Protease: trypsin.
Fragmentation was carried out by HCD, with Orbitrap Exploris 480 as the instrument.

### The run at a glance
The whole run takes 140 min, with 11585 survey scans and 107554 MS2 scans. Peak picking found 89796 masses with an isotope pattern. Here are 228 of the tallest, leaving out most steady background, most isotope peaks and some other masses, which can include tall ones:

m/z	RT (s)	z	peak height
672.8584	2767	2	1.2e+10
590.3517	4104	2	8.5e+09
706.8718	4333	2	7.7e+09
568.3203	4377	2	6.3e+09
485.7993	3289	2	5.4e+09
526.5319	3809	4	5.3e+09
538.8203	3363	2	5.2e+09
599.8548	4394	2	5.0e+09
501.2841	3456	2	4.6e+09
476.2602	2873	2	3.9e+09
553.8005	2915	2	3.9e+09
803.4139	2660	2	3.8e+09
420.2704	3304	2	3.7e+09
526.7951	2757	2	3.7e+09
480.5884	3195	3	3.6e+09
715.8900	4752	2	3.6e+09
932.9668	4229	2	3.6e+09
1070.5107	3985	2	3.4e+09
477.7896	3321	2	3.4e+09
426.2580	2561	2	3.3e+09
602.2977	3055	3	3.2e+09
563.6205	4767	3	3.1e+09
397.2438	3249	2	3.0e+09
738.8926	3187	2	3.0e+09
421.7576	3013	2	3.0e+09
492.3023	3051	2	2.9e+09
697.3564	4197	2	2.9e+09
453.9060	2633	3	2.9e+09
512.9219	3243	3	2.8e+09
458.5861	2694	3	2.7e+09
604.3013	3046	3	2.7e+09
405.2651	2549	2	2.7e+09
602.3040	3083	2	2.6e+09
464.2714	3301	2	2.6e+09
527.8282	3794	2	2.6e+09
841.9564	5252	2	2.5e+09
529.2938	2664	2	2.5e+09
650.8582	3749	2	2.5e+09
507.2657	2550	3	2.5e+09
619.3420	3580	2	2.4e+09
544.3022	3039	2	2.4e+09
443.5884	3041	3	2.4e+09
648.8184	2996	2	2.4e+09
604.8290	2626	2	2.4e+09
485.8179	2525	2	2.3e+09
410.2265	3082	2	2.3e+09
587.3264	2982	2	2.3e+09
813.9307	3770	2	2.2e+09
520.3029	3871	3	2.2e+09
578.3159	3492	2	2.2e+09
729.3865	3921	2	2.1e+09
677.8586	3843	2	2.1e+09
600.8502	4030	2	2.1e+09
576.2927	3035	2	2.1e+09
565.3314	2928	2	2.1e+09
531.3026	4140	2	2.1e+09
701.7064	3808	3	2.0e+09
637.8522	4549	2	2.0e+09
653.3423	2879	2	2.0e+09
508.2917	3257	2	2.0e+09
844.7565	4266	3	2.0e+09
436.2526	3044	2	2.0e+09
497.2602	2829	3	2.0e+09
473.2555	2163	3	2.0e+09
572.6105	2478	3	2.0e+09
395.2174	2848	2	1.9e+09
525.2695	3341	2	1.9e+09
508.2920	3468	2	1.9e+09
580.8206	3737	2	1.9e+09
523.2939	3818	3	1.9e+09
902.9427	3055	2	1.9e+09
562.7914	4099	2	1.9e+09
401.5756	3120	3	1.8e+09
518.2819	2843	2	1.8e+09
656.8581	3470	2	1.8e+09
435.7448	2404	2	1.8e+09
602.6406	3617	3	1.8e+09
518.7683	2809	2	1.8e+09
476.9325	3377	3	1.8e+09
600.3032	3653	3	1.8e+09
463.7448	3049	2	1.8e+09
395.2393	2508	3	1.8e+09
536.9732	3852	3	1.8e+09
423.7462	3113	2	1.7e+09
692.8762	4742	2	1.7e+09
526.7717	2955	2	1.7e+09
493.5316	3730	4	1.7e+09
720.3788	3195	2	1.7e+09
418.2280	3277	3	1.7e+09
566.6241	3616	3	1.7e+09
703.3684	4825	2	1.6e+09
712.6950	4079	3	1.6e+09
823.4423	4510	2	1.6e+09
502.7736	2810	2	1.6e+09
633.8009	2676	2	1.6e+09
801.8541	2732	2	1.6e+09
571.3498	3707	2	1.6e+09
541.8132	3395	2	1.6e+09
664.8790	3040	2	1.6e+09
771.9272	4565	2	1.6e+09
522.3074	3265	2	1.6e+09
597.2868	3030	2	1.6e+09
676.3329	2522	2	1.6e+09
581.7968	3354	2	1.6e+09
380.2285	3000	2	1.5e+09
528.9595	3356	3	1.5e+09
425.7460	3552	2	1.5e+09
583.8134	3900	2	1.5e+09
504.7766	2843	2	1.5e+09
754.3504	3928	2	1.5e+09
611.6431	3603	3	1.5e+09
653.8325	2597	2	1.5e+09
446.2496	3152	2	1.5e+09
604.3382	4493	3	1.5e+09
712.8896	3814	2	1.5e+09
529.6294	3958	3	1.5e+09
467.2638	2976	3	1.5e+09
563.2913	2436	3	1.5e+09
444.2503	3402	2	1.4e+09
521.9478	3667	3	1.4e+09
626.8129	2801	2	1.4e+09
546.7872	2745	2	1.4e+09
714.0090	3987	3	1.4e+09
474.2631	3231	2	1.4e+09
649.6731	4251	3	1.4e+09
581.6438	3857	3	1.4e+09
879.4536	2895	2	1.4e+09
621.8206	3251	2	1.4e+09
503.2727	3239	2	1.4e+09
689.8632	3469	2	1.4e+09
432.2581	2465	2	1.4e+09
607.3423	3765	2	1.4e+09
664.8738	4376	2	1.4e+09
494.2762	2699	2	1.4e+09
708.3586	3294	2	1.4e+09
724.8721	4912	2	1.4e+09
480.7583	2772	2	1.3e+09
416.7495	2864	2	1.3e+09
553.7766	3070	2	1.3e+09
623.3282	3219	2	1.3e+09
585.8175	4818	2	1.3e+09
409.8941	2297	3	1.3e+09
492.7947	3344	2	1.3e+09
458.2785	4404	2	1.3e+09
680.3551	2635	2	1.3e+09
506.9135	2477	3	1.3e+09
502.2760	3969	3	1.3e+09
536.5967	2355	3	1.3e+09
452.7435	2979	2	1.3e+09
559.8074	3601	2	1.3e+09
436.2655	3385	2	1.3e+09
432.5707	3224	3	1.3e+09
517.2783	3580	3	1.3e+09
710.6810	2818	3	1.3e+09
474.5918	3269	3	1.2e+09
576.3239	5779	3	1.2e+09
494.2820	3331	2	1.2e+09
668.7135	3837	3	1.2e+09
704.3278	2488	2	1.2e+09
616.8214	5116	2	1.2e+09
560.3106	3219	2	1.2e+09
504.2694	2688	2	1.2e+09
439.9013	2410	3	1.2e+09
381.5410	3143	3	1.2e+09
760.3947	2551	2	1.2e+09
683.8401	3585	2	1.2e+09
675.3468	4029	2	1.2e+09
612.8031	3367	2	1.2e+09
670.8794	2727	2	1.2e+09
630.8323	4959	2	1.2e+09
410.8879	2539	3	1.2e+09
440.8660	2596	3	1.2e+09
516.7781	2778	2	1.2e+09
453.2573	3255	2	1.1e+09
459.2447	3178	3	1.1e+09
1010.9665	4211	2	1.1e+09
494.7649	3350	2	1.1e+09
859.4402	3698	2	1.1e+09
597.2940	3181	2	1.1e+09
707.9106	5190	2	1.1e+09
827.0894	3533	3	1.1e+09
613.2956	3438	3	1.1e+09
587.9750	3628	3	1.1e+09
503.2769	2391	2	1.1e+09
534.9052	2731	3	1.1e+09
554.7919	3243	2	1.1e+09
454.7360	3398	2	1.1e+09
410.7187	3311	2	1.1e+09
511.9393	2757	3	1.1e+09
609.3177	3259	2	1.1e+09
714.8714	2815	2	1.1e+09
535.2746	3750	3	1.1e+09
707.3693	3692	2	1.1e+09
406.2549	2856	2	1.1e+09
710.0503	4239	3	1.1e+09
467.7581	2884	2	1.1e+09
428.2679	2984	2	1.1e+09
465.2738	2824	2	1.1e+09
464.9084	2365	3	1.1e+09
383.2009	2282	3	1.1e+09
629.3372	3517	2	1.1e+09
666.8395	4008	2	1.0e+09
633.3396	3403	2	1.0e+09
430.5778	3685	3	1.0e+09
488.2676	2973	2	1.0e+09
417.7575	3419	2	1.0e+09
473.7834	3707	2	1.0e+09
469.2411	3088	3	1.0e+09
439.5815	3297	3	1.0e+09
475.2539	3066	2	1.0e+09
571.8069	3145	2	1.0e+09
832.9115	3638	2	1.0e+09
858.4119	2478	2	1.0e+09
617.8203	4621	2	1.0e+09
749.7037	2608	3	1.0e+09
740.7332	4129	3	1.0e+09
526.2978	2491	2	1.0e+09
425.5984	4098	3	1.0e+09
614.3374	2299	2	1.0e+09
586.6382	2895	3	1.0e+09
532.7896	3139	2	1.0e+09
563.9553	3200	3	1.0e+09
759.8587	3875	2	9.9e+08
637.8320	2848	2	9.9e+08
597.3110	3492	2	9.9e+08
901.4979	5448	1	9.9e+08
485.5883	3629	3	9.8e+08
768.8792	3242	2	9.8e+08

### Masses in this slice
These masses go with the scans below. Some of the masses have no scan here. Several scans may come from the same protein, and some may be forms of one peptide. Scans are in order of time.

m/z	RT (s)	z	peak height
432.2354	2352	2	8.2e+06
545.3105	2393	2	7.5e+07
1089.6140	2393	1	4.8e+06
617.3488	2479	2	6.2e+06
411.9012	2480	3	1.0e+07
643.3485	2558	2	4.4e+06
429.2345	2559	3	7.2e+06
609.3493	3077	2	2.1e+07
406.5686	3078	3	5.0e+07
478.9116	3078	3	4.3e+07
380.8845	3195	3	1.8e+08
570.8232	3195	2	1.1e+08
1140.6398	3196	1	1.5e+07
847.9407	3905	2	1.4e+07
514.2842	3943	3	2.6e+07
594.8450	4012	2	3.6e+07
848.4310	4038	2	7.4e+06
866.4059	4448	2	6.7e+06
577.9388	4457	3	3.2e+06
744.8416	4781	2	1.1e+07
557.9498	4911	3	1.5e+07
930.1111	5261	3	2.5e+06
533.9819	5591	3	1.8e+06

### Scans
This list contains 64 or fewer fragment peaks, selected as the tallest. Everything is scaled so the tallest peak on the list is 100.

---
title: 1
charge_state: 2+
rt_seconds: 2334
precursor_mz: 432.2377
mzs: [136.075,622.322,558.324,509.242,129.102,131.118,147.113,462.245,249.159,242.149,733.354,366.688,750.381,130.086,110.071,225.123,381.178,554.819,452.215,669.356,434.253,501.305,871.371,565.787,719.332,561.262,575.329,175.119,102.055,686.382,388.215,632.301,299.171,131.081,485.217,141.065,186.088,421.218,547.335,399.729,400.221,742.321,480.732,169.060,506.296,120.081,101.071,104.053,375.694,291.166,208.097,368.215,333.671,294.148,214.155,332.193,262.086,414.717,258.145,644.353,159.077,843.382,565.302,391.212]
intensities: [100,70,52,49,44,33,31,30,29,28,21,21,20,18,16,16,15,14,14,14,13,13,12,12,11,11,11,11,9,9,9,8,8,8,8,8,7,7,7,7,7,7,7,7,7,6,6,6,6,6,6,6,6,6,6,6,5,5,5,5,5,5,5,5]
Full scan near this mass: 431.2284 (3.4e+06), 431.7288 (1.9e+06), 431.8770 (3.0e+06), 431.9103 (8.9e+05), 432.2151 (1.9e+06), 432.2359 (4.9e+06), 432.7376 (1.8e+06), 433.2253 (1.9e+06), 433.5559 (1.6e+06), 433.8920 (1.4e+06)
Candidates:
1) IQGLASM[Oxidation]K, 0.98
Source protein: Antibiotic biosynthesis monooxygenase (HMPREF2531_00417, A0A139LU37, Bacteroides intestinalis)
Marked peaks: 622.322 y_6, 558.324 y_6-CH4SO, 129.102 y_1-H2O, 147.113 y_1, 242.149 b_2, 733.354 y_7-NH3, 366.688 y_7-H2O 2+, 750.381 y_7, 130.086 y_1-NH3, 225.123 b_2-NH3, 381.178 y_3, 452.215 y_4, 501.305 y_5-CH4SO, 686.382 y_7-CH4SO, 299.171 b_3, 101.071 Imm-Q, 104.053 Imm-M, 375.694 y_7 2+, 294.148 y_2, 214.155 a_2, 565.302 y_5
Further peaks fit a co-eluting peptide: RFSALSANDNAK, charge 3, m/z 431.89; its peaks: 332.193 y_3, 462.245 b_4, 561.262 y_5, 575.329 b_5, 632.301 y_6, 719.332 y_7

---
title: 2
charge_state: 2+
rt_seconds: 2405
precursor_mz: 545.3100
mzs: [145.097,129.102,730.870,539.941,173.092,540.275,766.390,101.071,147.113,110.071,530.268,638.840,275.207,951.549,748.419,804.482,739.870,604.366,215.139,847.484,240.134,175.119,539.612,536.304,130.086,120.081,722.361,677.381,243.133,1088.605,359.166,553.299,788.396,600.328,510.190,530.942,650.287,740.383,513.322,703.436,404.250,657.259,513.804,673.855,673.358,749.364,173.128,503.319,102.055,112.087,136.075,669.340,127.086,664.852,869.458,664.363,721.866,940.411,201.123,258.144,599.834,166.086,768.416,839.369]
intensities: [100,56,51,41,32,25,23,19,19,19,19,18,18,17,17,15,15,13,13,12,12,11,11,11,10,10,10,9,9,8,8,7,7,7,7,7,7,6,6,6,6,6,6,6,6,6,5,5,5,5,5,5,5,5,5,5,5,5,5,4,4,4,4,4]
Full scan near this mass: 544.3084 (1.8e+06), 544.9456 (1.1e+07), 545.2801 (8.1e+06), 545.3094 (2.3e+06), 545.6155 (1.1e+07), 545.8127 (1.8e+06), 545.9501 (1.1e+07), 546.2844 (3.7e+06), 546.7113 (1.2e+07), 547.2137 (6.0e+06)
Candidates:
1) ELVASSLKDK, 0.85
2) something else, 0.15
Source protein: Antibiotic biosynthesis monooxygenase (HMPREF2531_00417, A0A139LU37, Bacteroides intestinalis)
Marked peaks: 129.102 y_1-H2O, 147.113 y_1, 748.419 y_7, 215.139 a_2, 847.484 y_8, 536.304 precursor-H2O 2+, 130.086 y_1-NH3, 677.381 y_6, 243.133 b_2, 503.319 y_4, 102.055 a_1
Further peaks fit a co-eluting peptide: TADEQHFTVTVEKK, charge 3, m/z 544.95; its peaks: 173.092 b_2, 275.207 y_2, 404.250 y_3, 604.366 y_5, 703.436 y_6, 804.482 y_7, 951.549 y_8, 1088.605 y_9

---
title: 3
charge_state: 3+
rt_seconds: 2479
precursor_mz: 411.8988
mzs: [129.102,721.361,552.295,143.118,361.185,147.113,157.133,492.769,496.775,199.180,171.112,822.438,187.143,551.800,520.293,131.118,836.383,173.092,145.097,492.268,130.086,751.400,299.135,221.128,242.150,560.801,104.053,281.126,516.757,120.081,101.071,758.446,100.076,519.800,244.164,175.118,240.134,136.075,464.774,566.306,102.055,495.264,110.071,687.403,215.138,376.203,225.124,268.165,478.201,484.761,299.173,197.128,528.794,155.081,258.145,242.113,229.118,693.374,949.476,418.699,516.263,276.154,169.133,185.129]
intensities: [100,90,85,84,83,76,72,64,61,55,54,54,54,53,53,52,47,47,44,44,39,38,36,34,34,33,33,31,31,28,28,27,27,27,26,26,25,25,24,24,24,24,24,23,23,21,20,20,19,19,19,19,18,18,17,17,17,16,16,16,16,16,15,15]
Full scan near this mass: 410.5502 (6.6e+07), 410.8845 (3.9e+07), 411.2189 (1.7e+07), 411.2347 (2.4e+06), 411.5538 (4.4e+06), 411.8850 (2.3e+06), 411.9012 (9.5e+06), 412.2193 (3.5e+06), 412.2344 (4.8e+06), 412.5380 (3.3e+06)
Against scan 1, the neutral mass is about 370.21 Da heavier. The peaks in common include scan 1's b_2, b_3 and y_1. Moved by the same mass, divided by the ion's charge: that scan's y_3 to 751.400 (y_6 here), y_4 to 822.438 (y_7 here), y_7 2+ to 560.801 (y_10 2+ here).
Candidates:
1) IQGLASM[Oxidation]KLEK, 0.99
Source protein: Antibiotic biosynthesis monooxygenase (HMPREF2531_00417, A0A139LU37, Bacteroides intestinalis)
Marked peaks: 129.102 y_1-H2O, 552.295 y_10-NH3 2+, 147.113 y_1, 496.775 y_9 2+, 822.438 y_7, 551.800 y_10-H2O 2+, 130.086 y_1-NH3, 751.400 y_6, 242.150 b_2, 560.801 y_10 2+, 104.053 Imm-M, 101.071 Imm-Q, 464.774 y_9-CH4SO 2+, 102.055 Imm-E, 687.403 y_6-CH4SO, 376.203 y_6 2+, 225.124 b_2-NH3, 299.173 b_3, 258.145 y_2-H2O, 276.154 y_2
Further peaks fit a co-eluting peptide: ATIIDPENHPK, charge 3, m/z 412.22; its peaks: 173.092 b_2, 244.164 y_2, 495.264 y_4, 721.361 y_6, 836.383 y_7, 949.476 y_8

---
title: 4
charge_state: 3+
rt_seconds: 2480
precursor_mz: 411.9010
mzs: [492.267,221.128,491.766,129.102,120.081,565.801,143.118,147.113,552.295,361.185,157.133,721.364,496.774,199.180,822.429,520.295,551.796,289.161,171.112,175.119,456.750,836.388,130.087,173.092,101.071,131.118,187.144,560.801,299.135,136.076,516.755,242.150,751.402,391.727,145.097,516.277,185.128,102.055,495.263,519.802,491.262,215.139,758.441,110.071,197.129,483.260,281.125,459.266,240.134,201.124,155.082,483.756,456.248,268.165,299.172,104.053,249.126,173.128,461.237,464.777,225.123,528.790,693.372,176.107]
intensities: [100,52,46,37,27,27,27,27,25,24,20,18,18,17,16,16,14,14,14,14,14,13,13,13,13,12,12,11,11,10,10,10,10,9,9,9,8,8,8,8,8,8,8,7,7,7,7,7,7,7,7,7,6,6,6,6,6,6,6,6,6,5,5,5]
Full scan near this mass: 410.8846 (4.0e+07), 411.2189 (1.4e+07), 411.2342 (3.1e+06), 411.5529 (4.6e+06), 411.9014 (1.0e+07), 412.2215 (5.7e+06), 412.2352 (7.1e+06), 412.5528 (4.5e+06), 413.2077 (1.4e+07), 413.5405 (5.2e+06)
Same precursor as scan 3 and at about the same time. Recurring here: that scan's b_2, b_3, y_1, y_6, y_7, y_9 2+ and y_10 2+.
Candidates:
1) IQGLASM[Oxidation]KLEK, 0.98
Source protein: Antibiotic biosynthesis monooxygenase (HMPREF2531_00417, A0A139LU37, Bacteroides intestinalis)
Marked peaks: 129.102 y_1-H2O, 147.113 y_1, 552.295 y_10-NH3 2+, 496.774 y_9 2+, 822.429 y_7, 551.796 y_10-H2O 2+, 130.087 y_1-NH3, 101.071 Imm-Q, 560.801 y_10 2+, 242.150 b_2, 751.402 y_6, 102.055 Imm-E, 758.441 y_7-CH4SO, 459.266 y_8-H2O 2+, 299.172 b_3, 104.053 Imm-M, 464.777 y_9-CH4SO 2+, 225.123 b_2-NH3

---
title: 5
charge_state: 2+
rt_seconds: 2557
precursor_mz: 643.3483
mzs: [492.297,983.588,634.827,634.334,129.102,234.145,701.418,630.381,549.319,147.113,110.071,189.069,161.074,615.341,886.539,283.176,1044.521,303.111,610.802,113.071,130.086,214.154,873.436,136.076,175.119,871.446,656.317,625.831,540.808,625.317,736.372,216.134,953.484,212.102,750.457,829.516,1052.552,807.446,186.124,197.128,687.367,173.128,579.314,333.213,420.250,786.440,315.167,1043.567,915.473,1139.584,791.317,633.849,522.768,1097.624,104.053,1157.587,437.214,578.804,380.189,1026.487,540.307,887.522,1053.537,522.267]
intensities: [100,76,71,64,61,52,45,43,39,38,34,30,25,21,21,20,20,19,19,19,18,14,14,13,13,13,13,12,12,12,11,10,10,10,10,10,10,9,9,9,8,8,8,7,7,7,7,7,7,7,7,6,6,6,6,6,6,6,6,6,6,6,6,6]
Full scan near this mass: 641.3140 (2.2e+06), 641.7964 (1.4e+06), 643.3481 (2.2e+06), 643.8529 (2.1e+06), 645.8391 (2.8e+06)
Candidates:
1) GMNPGKAPLSVSK, 0.99
Source protein: Ion-translocating oxidoreductase complex subunit G (rnfG, A0A3E4KRL9, Bacteroides intestinalis)
Marked peaks: 492.297 y_10 2+, 983.588 y_10, 129.102 y_1-H2O, 234.145 y_2, 701.418 y_7, 630.381 y_6, 549.319 y_11 2+, 147.113 y_1, 189.069 b_2, 161.074 a_2, 886.539 y_9, 283.176 int. PGK, 303.111 b_3, 130.086 y_1-NH3, 656.317 b_7, 540.808 y_11-NH3 2+, 216.134 y_2-H2O, 953.484 b_10, 212.102 int. NP, 829.516 y_8, 1052.552 b_11, 186.124 int. GK, 333.213 y_3, 1139.584 b_12, 1097.624 y_11, 104.053 Imm-M

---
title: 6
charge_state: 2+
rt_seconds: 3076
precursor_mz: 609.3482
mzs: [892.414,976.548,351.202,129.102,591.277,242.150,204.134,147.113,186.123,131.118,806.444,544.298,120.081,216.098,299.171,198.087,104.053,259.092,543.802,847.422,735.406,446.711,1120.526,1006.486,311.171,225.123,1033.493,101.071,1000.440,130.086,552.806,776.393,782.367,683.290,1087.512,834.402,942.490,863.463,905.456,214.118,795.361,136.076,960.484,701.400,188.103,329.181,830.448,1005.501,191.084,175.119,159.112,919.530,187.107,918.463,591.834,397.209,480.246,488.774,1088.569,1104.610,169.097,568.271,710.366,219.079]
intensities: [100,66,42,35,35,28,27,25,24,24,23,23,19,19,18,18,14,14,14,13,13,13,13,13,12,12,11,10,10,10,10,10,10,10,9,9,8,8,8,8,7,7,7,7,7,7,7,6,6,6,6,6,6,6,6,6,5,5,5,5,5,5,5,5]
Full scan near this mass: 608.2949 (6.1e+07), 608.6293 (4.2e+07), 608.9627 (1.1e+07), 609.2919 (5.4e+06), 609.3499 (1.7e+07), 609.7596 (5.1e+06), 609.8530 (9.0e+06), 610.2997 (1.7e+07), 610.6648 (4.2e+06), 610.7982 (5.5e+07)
Relative to scan 3, the neutral mass is about 15.99 Da lighter. The peaks in common include scan 3's b_2, b_3 and y_1. Moved by the same mass, divided by the ion's charge: that scan's y_6 to 735.406, y_7 to 806.444, y_9 2+ to 488.774, y_10 2+ to 552.806.
Candidates:
1) IQGLASMKLEK, 0.99
Source protein: Antibiotic biosynthesis monooxygenase (HMPREF2531_00417, A0A139LU37, Bacteroides intestinalis)
Marked peaks: 976.548 y_9, 129.102 y_1-H2O, 242.150 b_2, 147.113 y_1, 806.444 y_7, 544.298 y_10-NH3 2+, 299.171 b_3, 104.053 Imm-M, 543.802 y_10-H2O 2+, 735.406 y_6, 225.123 b_2-NH3, 101.071 Imm-Q, 130.086 y_1-NH3, 552.806 y_10 2+, 329.181 int. GLAS, 919.530 y_8, 488.774 y_9 2+, 1104.610 y_10
Further peaks fit a co-eluting peptide: VSDAASQWEVK, charge 2, m/z 610.30; its peaks: 187.107 b_2, 776.393 y_6, 918.463 y_8, 1033.493 y_9, 1120.526 y_10

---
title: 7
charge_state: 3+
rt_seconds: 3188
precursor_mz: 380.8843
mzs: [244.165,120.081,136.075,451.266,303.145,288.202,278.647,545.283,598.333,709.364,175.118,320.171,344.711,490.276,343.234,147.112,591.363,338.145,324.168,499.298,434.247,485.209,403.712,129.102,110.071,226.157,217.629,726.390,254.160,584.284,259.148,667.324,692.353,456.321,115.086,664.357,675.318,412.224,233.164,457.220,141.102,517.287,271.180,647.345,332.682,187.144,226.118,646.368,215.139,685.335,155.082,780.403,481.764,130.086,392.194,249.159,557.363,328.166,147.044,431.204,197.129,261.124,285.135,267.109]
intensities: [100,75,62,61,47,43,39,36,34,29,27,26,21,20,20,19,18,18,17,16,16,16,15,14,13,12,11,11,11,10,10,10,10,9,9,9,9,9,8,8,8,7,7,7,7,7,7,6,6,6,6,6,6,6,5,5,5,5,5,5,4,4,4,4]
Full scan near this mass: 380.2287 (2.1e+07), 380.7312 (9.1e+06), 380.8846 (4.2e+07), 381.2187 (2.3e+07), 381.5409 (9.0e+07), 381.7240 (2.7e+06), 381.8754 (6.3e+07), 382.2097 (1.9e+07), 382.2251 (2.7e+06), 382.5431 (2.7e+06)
Candidates:
1) AEHFVTLVPK, 0.99
Source protein: Antibiotic biosynthesis monooxygenase (HMPREF2531_00417, A0A139LU37, Bacteroides intestinalis)
Marked peaks: 244.165 y_2, 120.081 Imm-F, 343.234 y_3, 147.112 y_1, 338.145 b_3, 485.209 b_4, 129.102 y_1-H2O, 110.071 Imm-H, 226.157 y_2-H2O, 584.284 b_5, 667.324 b_6-H2O, 456.321 y_4, 457.220 a_4, 685.335 b_6, 780.403 b_7-H2O, 130.086 y_1-NH3, 557.363 y_5
Further peaks fit a co-eluting peptide: YRPQFYLR, charge 3, m/z 381.54; its peaks: 175.118 y_1, 288.202 y_2, 320.171 b_2, 451.266 y_3, 545.283 b_4, 598.333 y_4, 692.353 b_5, 726.390 y_5

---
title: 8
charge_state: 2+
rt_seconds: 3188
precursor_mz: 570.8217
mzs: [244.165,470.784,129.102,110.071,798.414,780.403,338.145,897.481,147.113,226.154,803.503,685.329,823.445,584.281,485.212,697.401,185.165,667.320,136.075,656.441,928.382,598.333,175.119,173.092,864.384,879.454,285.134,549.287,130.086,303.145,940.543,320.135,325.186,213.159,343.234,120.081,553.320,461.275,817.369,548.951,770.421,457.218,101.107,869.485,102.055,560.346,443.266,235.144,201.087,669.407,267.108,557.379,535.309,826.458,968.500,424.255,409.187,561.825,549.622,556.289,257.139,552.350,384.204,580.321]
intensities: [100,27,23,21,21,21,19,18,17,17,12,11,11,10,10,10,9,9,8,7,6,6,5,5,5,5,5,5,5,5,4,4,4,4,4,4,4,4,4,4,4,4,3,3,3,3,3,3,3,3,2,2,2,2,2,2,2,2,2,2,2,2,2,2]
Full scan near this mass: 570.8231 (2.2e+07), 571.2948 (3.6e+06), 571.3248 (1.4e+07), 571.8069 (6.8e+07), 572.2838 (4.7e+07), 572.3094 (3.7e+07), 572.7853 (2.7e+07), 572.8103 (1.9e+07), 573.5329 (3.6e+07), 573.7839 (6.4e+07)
Same neutral mass as scan 7, at another charge and at about the same time. Shared peaks include scan 7's b_3, b_4, b_5, b_6, y_1, y_2 and y_3.
Candidates:
1) AEHFVTLVPK, 0.99
Source protein: Antibiotic biosynthesis monooxygenase (HMPREF2531_00417, A0A139LU37, Bacteroides intestinalis)
Marked peaks: 244.165 y_2, 470.784 y_8 2+, 129.102 y_1-H2O, 110.071 Imm-H, 798.414 b_7, 780.403 b_7-H2O, 338.145 b_3, 897.481 b_8, 147.113 y_1, 226.154 y_2-H2O, 803.503 y_7, 685.329 b_6, 584.281 b_5, 485.212 b_4, 185.165 int. LV-CO, 667.320 b_6-H2O, 173.092 a_2, 285.134 int. HF, 130.086 y_1-NH3, 320.135 b_3-H2O, 213.159 int. LV, 343.234 y_3, 120.081 Imm-F, 461.275 int. FVTL, 770.421 a_7, 457.218 a_4, 101.107 Imm-K, 869.485 a_8, 102.055 Imm-E, 201.087 b_2, 267.108 int. EH, 535.309 y_9 2+, 556.289 a_5, 257.139 int. HF-CO, 384.204 int. HFV

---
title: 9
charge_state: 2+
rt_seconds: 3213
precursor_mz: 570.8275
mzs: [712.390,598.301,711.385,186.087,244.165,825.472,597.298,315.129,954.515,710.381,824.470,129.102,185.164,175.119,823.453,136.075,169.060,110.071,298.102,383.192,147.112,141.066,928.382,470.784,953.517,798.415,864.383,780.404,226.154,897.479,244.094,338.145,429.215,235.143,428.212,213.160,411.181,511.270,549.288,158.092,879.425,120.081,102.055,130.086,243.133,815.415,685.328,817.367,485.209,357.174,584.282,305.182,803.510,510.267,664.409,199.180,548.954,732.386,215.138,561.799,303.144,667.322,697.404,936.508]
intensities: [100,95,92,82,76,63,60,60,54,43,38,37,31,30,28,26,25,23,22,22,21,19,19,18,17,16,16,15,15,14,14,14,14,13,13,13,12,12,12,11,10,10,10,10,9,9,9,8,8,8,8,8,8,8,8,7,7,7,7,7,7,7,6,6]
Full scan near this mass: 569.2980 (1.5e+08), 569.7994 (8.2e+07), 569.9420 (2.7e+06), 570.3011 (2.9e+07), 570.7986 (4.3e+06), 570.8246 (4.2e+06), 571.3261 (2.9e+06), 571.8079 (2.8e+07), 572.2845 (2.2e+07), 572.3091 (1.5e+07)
The same neutral mass as scan 7, in a different charge state and at about the same time. Shared peaks include scan 7's b_3, b_4, b_5, b_6, y_1 and y_2.
Candidates:
1) AEHFVTLVPK, 0.90
Source protein: Antibiotic biosynthesis monooxygenase (HMPREF2531_00417, A0A139LU37, Bacteroides intestinalis)
Marked peaks: 244.165 y_2, 129.102 y_1-H2O, 110.071 Imm-H, 147.112 y_1, 470.784 y_8 2+, 798.415 b_7, 780.404 b_7-H2O, 226.154 y_2-H2O, 897.479 b_8, 338.145 b_3, 120.081 Imm-F, 102.055 Imm-E, 130.086 y_1-NH3, 685.328 b_6, 485.209 b_4, 584.282 b_5, 667.322 b_6-H2O
Further peaks fit a co-eluting peptide: ANELISTYAR, charge 2, m/z 569.30; its peaks: 175.119 y_1, 186.087 b_2, 315.129 b_3, 428.212 b_4, 510.267 y_4, 597.298 y_5, 710.381 y_6

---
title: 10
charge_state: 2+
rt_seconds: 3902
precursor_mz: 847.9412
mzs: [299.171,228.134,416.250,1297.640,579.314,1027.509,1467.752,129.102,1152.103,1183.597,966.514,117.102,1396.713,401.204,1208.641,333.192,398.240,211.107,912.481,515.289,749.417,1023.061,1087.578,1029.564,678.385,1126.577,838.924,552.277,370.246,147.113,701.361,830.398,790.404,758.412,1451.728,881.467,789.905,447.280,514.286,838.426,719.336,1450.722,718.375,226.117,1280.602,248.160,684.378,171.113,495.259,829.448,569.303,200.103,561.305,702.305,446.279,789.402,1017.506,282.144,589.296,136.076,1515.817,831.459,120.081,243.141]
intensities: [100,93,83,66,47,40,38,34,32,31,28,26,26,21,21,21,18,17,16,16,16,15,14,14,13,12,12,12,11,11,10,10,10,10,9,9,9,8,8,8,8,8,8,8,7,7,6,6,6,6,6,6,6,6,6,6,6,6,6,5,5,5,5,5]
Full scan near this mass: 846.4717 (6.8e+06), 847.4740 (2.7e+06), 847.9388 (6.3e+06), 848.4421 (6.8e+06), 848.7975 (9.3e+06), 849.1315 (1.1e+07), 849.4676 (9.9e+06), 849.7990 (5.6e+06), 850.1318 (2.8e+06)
Candidates:
1) VQAVNGVDYAVYPATK, 0.99
Source protein: Ion-translocating oxidoreductase complex subunit G (rnfG, A0A3E4KRL9, Bacteroides intestinalis)
Marked peaks: 299.171 b_3, 228.134 b_2, 416.250 y_4, 1297.640 y_12, 579.314 y_5, 1027.509 y_9, 1467.752 y_14, 129.102 y_1-H2O, 1183.597 y_11, 1396.713 y_13, 398.240 b_4, 211.107 b_2-NH3, 912.481 y_8, 749.417 y_7, 678.385 y_6, 1126.577 y_10, 552.277 b_6-NH3, 370.246 a_4, 147.113 y_1, 790.404 y_15-H2O 2+ 2nd isotope, 1451.728 y_14-NH3 isotope, 789.905 y_15-H2O 2+ isotope, 1450.722 y_14-NH3, 248.160 y_2, 171.113 int. AV, 495.259 b_5-NH3, 569.303 b_6, 200.103 int. QA, 561.305 y_5-H2O, 789.402 y_15-H2O 2+, 1017.506 b_10, 282.144 b_3-NH3, 136.076 Imm-Y

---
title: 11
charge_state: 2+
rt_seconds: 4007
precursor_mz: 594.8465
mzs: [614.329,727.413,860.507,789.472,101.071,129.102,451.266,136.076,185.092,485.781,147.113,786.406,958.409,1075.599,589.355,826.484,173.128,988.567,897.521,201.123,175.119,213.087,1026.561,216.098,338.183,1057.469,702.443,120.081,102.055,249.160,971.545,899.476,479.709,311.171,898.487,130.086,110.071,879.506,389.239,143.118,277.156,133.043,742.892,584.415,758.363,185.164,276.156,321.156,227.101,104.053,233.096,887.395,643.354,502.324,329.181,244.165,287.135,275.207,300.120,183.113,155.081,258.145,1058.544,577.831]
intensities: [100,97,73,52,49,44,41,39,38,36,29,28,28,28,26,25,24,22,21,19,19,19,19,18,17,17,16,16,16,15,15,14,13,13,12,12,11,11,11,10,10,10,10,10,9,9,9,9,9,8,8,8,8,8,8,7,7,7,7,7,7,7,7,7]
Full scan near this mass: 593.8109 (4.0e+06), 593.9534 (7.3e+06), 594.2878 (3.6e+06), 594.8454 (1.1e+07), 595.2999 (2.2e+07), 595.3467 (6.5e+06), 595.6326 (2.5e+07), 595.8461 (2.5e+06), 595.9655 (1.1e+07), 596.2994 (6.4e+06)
Candidates:
1) LSQASLSLLEK, 0.99
Source protein: Uncharacterized protein (DWW10_03225, A0A412YI31, Bacteroides intestinalis)
Marked peaks: 860.507 y_8, 789.472 y_7, 101.071 Imm-Q, 129.102 y_1-H2O, 485.781 y_9-H2O 2+, 147.113 y_1, 1075.599 y_10, 589.355 y_5, 173.128 a_2, 988.567 y_9, 201.123 b_2, 702.443 y_6, 102.055 Imm-E, 971.545 y_9-NH3, 311.171 b_3-H2O, 130.086 y_1-NH3, 389.239 y_3, 276.156 y_2, 502.324 y_4, 329.181 b_3, 287.135 int. SQA, 183.113 b_2-H2O, 258.145 y_2-H2O
Further peaks fit a co-eluting peptide: DPSNSEKEAVLYIYR, charge 3, m/z 595.30; its peaks: 175.119 y_1, 213.087 b_2, 300.120 b_3, 338.183 y_2, 451.266 y_3, 614.329 y_4, 727.413 y_5, 826.484 y_6, 897.521 y_7, 958.409 b_9, 1026.561 y_8

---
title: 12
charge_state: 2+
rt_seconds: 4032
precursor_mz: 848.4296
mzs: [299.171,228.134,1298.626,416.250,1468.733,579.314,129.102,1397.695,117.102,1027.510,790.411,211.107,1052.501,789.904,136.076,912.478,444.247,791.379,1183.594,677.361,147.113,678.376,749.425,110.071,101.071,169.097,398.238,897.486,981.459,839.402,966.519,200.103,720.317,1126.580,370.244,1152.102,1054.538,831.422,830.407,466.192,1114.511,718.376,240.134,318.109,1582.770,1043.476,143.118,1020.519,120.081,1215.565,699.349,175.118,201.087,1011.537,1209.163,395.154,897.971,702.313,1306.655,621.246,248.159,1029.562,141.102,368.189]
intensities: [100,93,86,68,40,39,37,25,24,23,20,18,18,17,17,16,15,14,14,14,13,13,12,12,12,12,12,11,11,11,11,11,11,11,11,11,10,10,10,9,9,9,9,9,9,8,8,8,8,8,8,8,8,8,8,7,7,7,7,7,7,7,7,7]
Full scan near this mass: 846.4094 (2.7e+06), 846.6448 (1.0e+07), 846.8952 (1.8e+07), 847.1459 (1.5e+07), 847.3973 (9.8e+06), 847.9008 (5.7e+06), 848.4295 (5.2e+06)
Relative to scan 10, this peptide measures about 0.98 Da heavier. Recurring here: that scan's y_4, y_5, y_6, y_7, y_8, y_9, y_10 and y_11. Moved by the same mass: that scan's y_12 to 1298.626, y_13 to 1397.695, y_14 to 1468.733.
Candidates:
1) VQAVN[Deamidated]GVDYAVYPATK, 0.99
Source protein: Ion-translocating oxidoreductase complex subunit G (rnfG, A0A3E4KRL9, Bacteroides intestinalis)
Marked peaks: 299.171 b_3, 228.134 b_2, 1298.626 y_12, 416.250 y_4, 1468.733 y_14, 579.314 y_5, 129.102 y_1-H2O, 1397.695 y_13, 1027.510 y_9, 211.107 b_2-NH3, 136.076 Imm-Y, 912.478 y_8, 1183.594 y_11, 147.113 y_1, 678.376 y_6, 749.425 y_7, 101.071 Imm-Q, 169.097 int. PA, 398.238 b_4, 200.103 int. QA, 1126.580 y_10, 370.244 a_4, 699.349 y_13 2+, 248.159 y_2, 141.102 int. PA-CO

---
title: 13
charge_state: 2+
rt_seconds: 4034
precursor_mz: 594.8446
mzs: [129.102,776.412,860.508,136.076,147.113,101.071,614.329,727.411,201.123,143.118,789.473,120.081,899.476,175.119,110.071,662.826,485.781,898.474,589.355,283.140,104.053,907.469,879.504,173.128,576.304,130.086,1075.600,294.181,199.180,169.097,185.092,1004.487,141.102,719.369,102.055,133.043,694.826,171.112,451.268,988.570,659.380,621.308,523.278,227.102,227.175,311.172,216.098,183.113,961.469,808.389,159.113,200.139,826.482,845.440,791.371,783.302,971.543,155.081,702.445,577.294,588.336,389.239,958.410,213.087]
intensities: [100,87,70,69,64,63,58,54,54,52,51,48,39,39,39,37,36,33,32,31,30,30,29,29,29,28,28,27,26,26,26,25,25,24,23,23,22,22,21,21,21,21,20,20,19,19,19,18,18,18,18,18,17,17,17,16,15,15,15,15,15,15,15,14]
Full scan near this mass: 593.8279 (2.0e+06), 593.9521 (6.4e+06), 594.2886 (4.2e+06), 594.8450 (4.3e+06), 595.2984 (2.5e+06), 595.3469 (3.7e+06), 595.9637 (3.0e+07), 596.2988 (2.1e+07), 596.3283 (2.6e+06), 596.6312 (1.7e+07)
Same precursor as scan 11 and at about the same time. Recurring here: scan 11's y_1, y_3, y_5, y_6, y_7, y_8, y_9 and y_10.
Candidates:
1) LSQASLSLLEK, 0.99
Source protein: Uncharacterized protein (DWW10_03225, A0A412YI31, Bacteroides intestinalis)
Marked peaks: 129.102 y_1-H2O, 860.508 y_8, 147.113 y_1, 101.071 Imm-Q, 201.123 b_2, 789.473 y_7, 485.781 y_9-H2O 2+, 589.355 y_5, 173.128 a_2, 130.086 y_1-NH3, 1075.600 y_10, 102.055 Imm-E, 988.570 y_9, 311.172 b_3-H2O, 183.113 b_2-H2O, 971.543 y_9-NH3, 702.445 y_6, 389.239 y_3
Further peaks fit a co-eluting peptide: DPSNSEKEAVLYIYR, charge 3, m/z 595.30; its peaks: 175.119 y_1, 213.087 b_2, 451.268 y_3, 614.329 y_4, 727.411 y_5, 826.482 y_6, 958.410 b_9

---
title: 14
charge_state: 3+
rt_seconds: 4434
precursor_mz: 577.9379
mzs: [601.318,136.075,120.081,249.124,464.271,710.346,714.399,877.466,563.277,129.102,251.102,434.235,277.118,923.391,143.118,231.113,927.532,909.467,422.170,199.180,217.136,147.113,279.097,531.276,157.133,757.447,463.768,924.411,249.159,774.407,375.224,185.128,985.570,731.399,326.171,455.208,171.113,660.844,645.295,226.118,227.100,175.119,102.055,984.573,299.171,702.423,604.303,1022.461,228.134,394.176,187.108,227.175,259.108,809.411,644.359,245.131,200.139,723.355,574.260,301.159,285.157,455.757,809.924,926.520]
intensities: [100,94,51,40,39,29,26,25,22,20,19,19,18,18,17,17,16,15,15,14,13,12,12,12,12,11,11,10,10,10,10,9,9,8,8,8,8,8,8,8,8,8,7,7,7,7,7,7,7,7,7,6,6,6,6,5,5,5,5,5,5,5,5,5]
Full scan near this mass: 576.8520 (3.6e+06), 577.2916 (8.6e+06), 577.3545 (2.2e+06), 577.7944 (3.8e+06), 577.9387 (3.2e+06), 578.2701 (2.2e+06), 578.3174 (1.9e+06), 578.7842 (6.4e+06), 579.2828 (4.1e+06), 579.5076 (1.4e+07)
Candidates:
1) DKGC[Carbamidomethyl]IAYDVFESATR, 0.99
Source protein: Antibiotic biosynthesis monooxygenase (HMPREF2531_00417, A0A139LU37, Bacteroides intestinalis)
Marked peaks: 136.075 Imm-Y, 120.081 Imm-F, 710.346 y_6, 563.277 y_5, 434.235 y_4, 923.391 b_8, 645.295 b_6, 226.118 b_2-H2O, 227.100 b_2-NH3, 175.119 y_1, 102.055 Imm-E, 1022.461 b_9, 809.411 y_7, 574.260 b_5
Further peaks fit a co-eluting peptide: EFYLPEVEK, charge 2, m/z 577.29; its peaks: 147.113 y_1, 277.118 b_2, 375.224 y_3, 601.318 y_5, 714.399 y_6, 877.466 y_7

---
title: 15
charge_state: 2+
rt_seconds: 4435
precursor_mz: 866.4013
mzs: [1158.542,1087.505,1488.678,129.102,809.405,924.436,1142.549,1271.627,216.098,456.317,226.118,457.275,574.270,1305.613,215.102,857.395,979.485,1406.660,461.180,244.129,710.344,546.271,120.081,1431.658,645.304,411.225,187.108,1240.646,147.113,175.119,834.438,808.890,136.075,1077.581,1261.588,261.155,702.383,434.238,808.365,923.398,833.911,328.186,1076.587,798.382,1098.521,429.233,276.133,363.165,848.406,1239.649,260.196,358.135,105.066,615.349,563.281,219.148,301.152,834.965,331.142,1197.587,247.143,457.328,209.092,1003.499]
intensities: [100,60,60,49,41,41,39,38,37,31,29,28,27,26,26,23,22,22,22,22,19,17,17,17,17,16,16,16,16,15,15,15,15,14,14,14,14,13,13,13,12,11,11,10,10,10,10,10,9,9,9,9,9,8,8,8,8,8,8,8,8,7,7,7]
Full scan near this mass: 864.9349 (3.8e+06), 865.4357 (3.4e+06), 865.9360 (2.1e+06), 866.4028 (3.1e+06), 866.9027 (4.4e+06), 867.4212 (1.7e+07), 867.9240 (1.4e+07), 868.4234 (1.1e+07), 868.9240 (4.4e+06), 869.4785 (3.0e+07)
The same neutral mass as scan 14, in a different charge state and at about the same time. The peaks in common include scan 14's b_5, b_6, b_8, y_1, y_4, y_5, y_6 and y_7.
Candidates:
1) DKGC[Carbamidomethyl]IAYDVFESATR, 0.99
Source protein: Antibiotic biosynthesis monooxygenase (HMPREF2531_00417, A0A139LU37, Bacteroides intestinalis)
Marked peaks: 1158.542 y_10, 1087.505 y_9, 1488.678 y_13, 809.405 y_7, 924.436 y_8, 1271.627 y_11, 226.118 b_2-H2O, 574.270 b_5, 215.102 int. DV, 857.395 precursor-H2O 2+, 461.180 b_4, 244.129 b_2, 710.344 y_6, 546.271 a_5, 120.081 Imm-F, 1431.658 y_12, 645.304 b_6, 187.108 int. DV-CO, 175.119 y_1, 808.890 y_14 2+, 136.075 Imm-Y, 434.238 y_4, 808.365 b_7, 923.398 b_8, 563.281 y_5, 219.148 int. VF-CO, 301.152 b_3, 331.142 int. GC[Carbamidomethyl]I, 247.143 int. VF

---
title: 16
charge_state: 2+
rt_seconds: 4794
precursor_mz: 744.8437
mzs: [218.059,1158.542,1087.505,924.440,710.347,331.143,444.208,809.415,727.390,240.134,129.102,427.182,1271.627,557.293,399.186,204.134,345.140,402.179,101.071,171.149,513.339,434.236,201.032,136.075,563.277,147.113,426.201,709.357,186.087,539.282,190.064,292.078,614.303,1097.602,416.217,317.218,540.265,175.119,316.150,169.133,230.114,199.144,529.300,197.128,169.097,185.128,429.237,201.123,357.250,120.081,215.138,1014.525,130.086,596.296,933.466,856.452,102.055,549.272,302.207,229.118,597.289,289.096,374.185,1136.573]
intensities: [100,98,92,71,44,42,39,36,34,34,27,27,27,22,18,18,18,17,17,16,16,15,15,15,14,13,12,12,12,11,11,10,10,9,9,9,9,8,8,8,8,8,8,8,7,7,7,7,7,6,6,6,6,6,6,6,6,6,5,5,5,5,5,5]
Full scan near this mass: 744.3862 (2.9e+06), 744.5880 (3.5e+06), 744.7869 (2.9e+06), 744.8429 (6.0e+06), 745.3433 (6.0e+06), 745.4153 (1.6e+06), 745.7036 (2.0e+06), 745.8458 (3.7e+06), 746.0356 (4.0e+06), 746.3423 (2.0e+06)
Relative to scan 15, this peptide measures about 243.12 Da lighter. The peaks in common include scan 15's y_4, y_5, y_6, y_7, y_8, y_9, y_10 and y_11. Shifted by that mass: that scan's b_4 to 218.059 (b_2 here), b_6 to 402.179 (b_4 here).
Candidates:
1) GC[Carbamidomethyl]IAYDVFESATR, 0.99
Source protein: Antibiotic biosynthesis monooxygenase (HMPREF2531_00417, A0A139LU37, Bacteroides intestinalis)
Marked peaks: 218.059 b_2, 1158.542 y_10, 1087.505 y_9, 924.440 y_8, 710.347 y_6, 331.143 b_3, 809.415 y_7, 1271.627 y_11, 402.179 b_4, 434.236 y_4, 136.075 Imm-Y, 563.277 y_5, 190.064 a_2, 175.119 y_1, 185.128 int. IA, 120.081 Imm-F, 102.055 Imm-E, 374.185 a_4

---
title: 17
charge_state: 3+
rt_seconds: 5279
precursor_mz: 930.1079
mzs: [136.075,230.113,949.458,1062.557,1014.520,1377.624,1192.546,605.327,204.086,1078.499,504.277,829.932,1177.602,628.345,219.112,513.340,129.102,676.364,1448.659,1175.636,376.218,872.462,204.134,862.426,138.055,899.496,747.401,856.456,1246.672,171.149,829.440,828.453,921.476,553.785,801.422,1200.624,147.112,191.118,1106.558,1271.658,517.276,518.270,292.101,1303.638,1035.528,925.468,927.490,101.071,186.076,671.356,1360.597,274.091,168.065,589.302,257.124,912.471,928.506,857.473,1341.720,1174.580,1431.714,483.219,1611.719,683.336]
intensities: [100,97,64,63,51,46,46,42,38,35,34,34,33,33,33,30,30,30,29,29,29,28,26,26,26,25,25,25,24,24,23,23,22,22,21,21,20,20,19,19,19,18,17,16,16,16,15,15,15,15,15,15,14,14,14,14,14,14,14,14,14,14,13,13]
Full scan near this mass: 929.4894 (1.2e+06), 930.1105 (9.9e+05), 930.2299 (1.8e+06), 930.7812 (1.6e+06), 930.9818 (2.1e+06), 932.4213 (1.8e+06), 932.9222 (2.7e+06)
Candidates:
1) AFLNAVNAAYAAYAGQNESDAATGATQK, 0.99
Source protein: Ion-translocating oxidoreductase complex subunit G (rnfG, A0A3E4KRL9, Bacteroides intestinalis)
Marked peaks: 136.075 Imm-Y, 230.113 int. TQ, 949.458 y_10, 1377.624 y_14, 1192.546 y_12, 605.327 y_6, 1078.499 y_11, 504.277 y_5, 1177.602 b_12, 219.112 b_2, 129.102 y_1-H2O, 676.364 y_7, 1448.659 y_15, 376.218 y_3, 872.462 b_9, 862.426 y_9, 747.401 y_8, 801.422 b_8, 147.112 y_1, 191.118 a_2, 1106.558 b_11, 517.276 b_5, 1035.528 b_10, 101.071 Imm-Q, 1360.597 y_14-NH3, 257.124 int. NAA, 1611.719 y_16

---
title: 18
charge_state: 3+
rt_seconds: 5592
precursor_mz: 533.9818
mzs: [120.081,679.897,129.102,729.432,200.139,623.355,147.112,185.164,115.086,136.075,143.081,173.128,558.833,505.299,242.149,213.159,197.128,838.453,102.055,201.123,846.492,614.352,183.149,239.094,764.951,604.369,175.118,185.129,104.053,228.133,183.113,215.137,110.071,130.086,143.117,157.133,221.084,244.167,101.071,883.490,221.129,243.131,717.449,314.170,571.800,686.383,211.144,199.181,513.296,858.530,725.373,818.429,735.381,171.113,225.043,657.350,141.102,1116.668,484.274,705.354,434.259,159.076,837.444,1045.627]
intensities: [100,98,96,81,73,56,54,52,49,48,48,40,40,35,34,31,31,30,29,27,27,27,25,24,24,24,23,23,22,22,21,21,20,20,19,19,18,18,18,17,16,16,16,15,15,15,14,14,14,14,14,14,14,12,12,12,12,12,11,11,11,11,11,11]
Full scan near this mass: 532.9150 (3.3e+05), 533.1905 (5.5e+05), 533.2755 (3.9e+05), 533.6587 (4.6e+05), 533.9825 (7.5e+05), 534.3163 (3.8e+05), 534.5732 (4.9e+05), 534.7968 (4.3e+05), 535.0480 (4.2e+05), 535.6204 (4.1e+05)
Candidates:
1) AAVLEAAKELVASSLK, 0.99
Source protein: Antibiotic biosynthesis monooxygenase (HMPREF2531_00417, A0A139LU37, Bacteroides intestinalis)
Marked peaks: 679.897 y_13 2+, 129.102 y_1-H2O, 729.432 y_14 2+, 623.355 y_12 2+, 147.112 y_1, 115.086 a_2, 143.081 b_2, 558.833 y_11 2+, 505.299 y_5, 242.149 b_3, 102.055 Imm-E, 846.492 y_8, 614.352 y_12-H2O 2+, 764.951 y_15 2+, 604.369 y_6, 130.086 y_1-NH3, 883.490 b_9, 717.449 y_7, 314.170 int. LEA, 1116.668 y_11, 484.274 b_5, 434.259 y_4, 1045.627 y_10

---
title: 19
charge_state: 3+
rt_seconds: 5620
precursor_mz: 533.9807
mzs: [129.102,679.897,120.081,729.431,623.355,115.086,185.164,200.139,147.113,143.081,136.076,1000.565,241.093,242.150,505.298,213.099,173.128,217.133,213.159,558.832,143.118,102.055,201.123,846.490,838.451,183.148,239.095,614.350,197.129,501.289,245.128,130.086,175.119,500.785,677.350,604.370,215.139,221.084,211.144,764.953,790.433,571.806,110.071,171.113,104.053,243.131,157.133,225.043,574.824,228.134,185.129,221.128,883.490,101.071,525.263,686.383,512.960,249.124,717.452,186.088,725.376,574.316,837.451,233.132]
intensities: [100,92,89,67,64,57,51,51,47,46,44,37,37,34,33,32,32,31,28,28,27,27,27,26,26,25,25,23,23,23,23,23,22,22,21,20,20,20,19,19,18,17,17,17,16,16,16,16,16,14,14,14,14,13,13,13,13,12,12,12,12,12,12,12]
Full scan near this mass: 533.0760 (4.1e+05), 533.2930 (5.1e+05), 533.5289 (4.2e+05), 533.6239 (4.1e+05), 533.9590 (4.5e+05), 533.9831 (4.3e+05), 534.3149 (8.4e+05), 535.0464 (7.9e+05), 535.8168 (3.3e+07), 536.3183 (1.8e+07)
The same precursor as scan 18 and at about the same time. Shared peaks include scan 18's y_6, y_7, y_8, y_11 2+, y_12 2+, y_13 2+, y_14 2+ and y_15 2+.
Candidates:
1) AAVLEAAKELVASSLK, 0.99
Source protein: Antibiotic biosynthesis monooxygenase (HMPREF2531_00417, A0A139LU37, Bacteroides intestinalis)
Marked peaks: 129.102 y_1-H2O, 679.897 y_13 2+, 729.431 y_14 2+, 623.355 y_12 2+, 115.086 a_2, 147.113 y_1, 143.081 b_2, 242.150 b_3, 505.298 y_5, 558.832 y_11 2+, 102.055 Imm-E, 846.490 y_8, 614.350 y_12-H2O 2+, 130.086 y_1-NH3, 604.370 y_6, 764.953 y_15 2+, 883.490 b_9, 717.452 y_7

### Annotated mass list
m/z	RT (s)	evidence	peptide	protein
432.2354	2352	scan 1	IQGLASM[Oxidation]K	Antibiotic biosynthesis monooxygenase (A0A139LU37)
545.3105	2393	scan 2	ELVASSLKDK	Antibiotic biosynthesis monooxygenase (A0A139LU37)
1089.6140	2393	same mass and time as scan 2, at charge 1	ELVASSLKDK	Antibiotic biosynthesis monooxygenase (A0A139LU37)
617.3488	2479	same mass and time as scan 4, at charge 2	IQGLASM[Oxidation]KLEK	Antibiotic biosynthesis monooxygenase (A0A139LU37)
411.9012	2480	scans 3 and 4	IQGLASM[Oxidation]KLEK	Antibiotic biosynthesis monooxygenase (A0A139LU37)
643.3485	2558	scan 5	GMNPGKAPLSVSK	rnfG
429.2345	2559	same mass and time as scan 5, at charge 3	GMNPGKAPLSVSK	rnfG
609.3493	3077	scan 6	IQGLASMKLEK	Antibiotic biosynthesis monooxygenase (A0A139LU37)
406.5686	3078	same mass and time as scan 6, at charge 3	IQGLASMKLEK	Antibiotic biosynthesis monooxygenase (A0A139LU37)
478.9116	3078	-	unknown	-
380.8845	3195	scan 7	AEHFVTLVPK	Antibiotic biosynthesis monooxygenase (A0A139LU37)
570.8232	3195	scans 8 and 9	AEHFVTLVPK	Antibiotic biosynthesis monooxygenase (A0A139LU37)
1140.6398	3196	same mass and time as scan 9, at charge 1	AEHFVTLVPK	Antibiotic biosynthesis monooxygenase (A0A139LU37)
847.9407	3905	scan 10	VQAVNGVDYAVYPATK	rnfG
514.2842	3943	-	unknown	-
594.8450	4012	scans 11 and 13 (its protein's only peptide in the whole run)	LSQASLSLLEK	Uncharacterized protein (A0A412YI31) (rests on one peptide)
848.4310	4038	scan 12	VQAVN[Deamidated]GVDYAVYPATK	rnfG
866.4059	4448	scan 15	DKGC[Carbamidomethyl]IAYDVFESATR	Antibiotic biosynthesis monooxygenase (A0A139LU37)
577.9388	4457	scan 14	DKGC[Carbamidomethyl]IAYDVFESATR	Antibiotic biosynthesis monooxygenase (A0A139LU37)
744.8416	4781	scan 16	GC[Carbamidomethyl]IAYDVFESATR	Antibiotic biosynthesis monooxygenase (A0A139LU37)
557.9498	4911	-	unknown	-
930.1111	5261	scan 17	AFLNAVNAAYAAYAGQNESDAATGATQK	rnfG
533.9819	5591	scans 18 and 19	AAVLEAAKELVASSLK	Antibiotic biosynthesis monooxygenase (A0A139LU37)

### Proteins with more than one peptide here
- Scans 1, 2, 3, 4, 6, 7, 8, 9, 14, 15, 16, 18 and 19: 7 peptides of Antibiotic biosynthesis monooxygenase (HMPREF2531_00417, A0A139LU37, Bacteroides intestinalis). These scans cover residues 16-46 and 68-88 of its 91 residues.
- Scans 5, 10, 12 and 17: 3 peptides of Ion-translocating oxidoreductase complex subunit G (rnfG, A0A3E4KRL9, Bacteroides intestinalis). These scans cover residues 66-81, 145-157 and 174-201 of its 220 residues.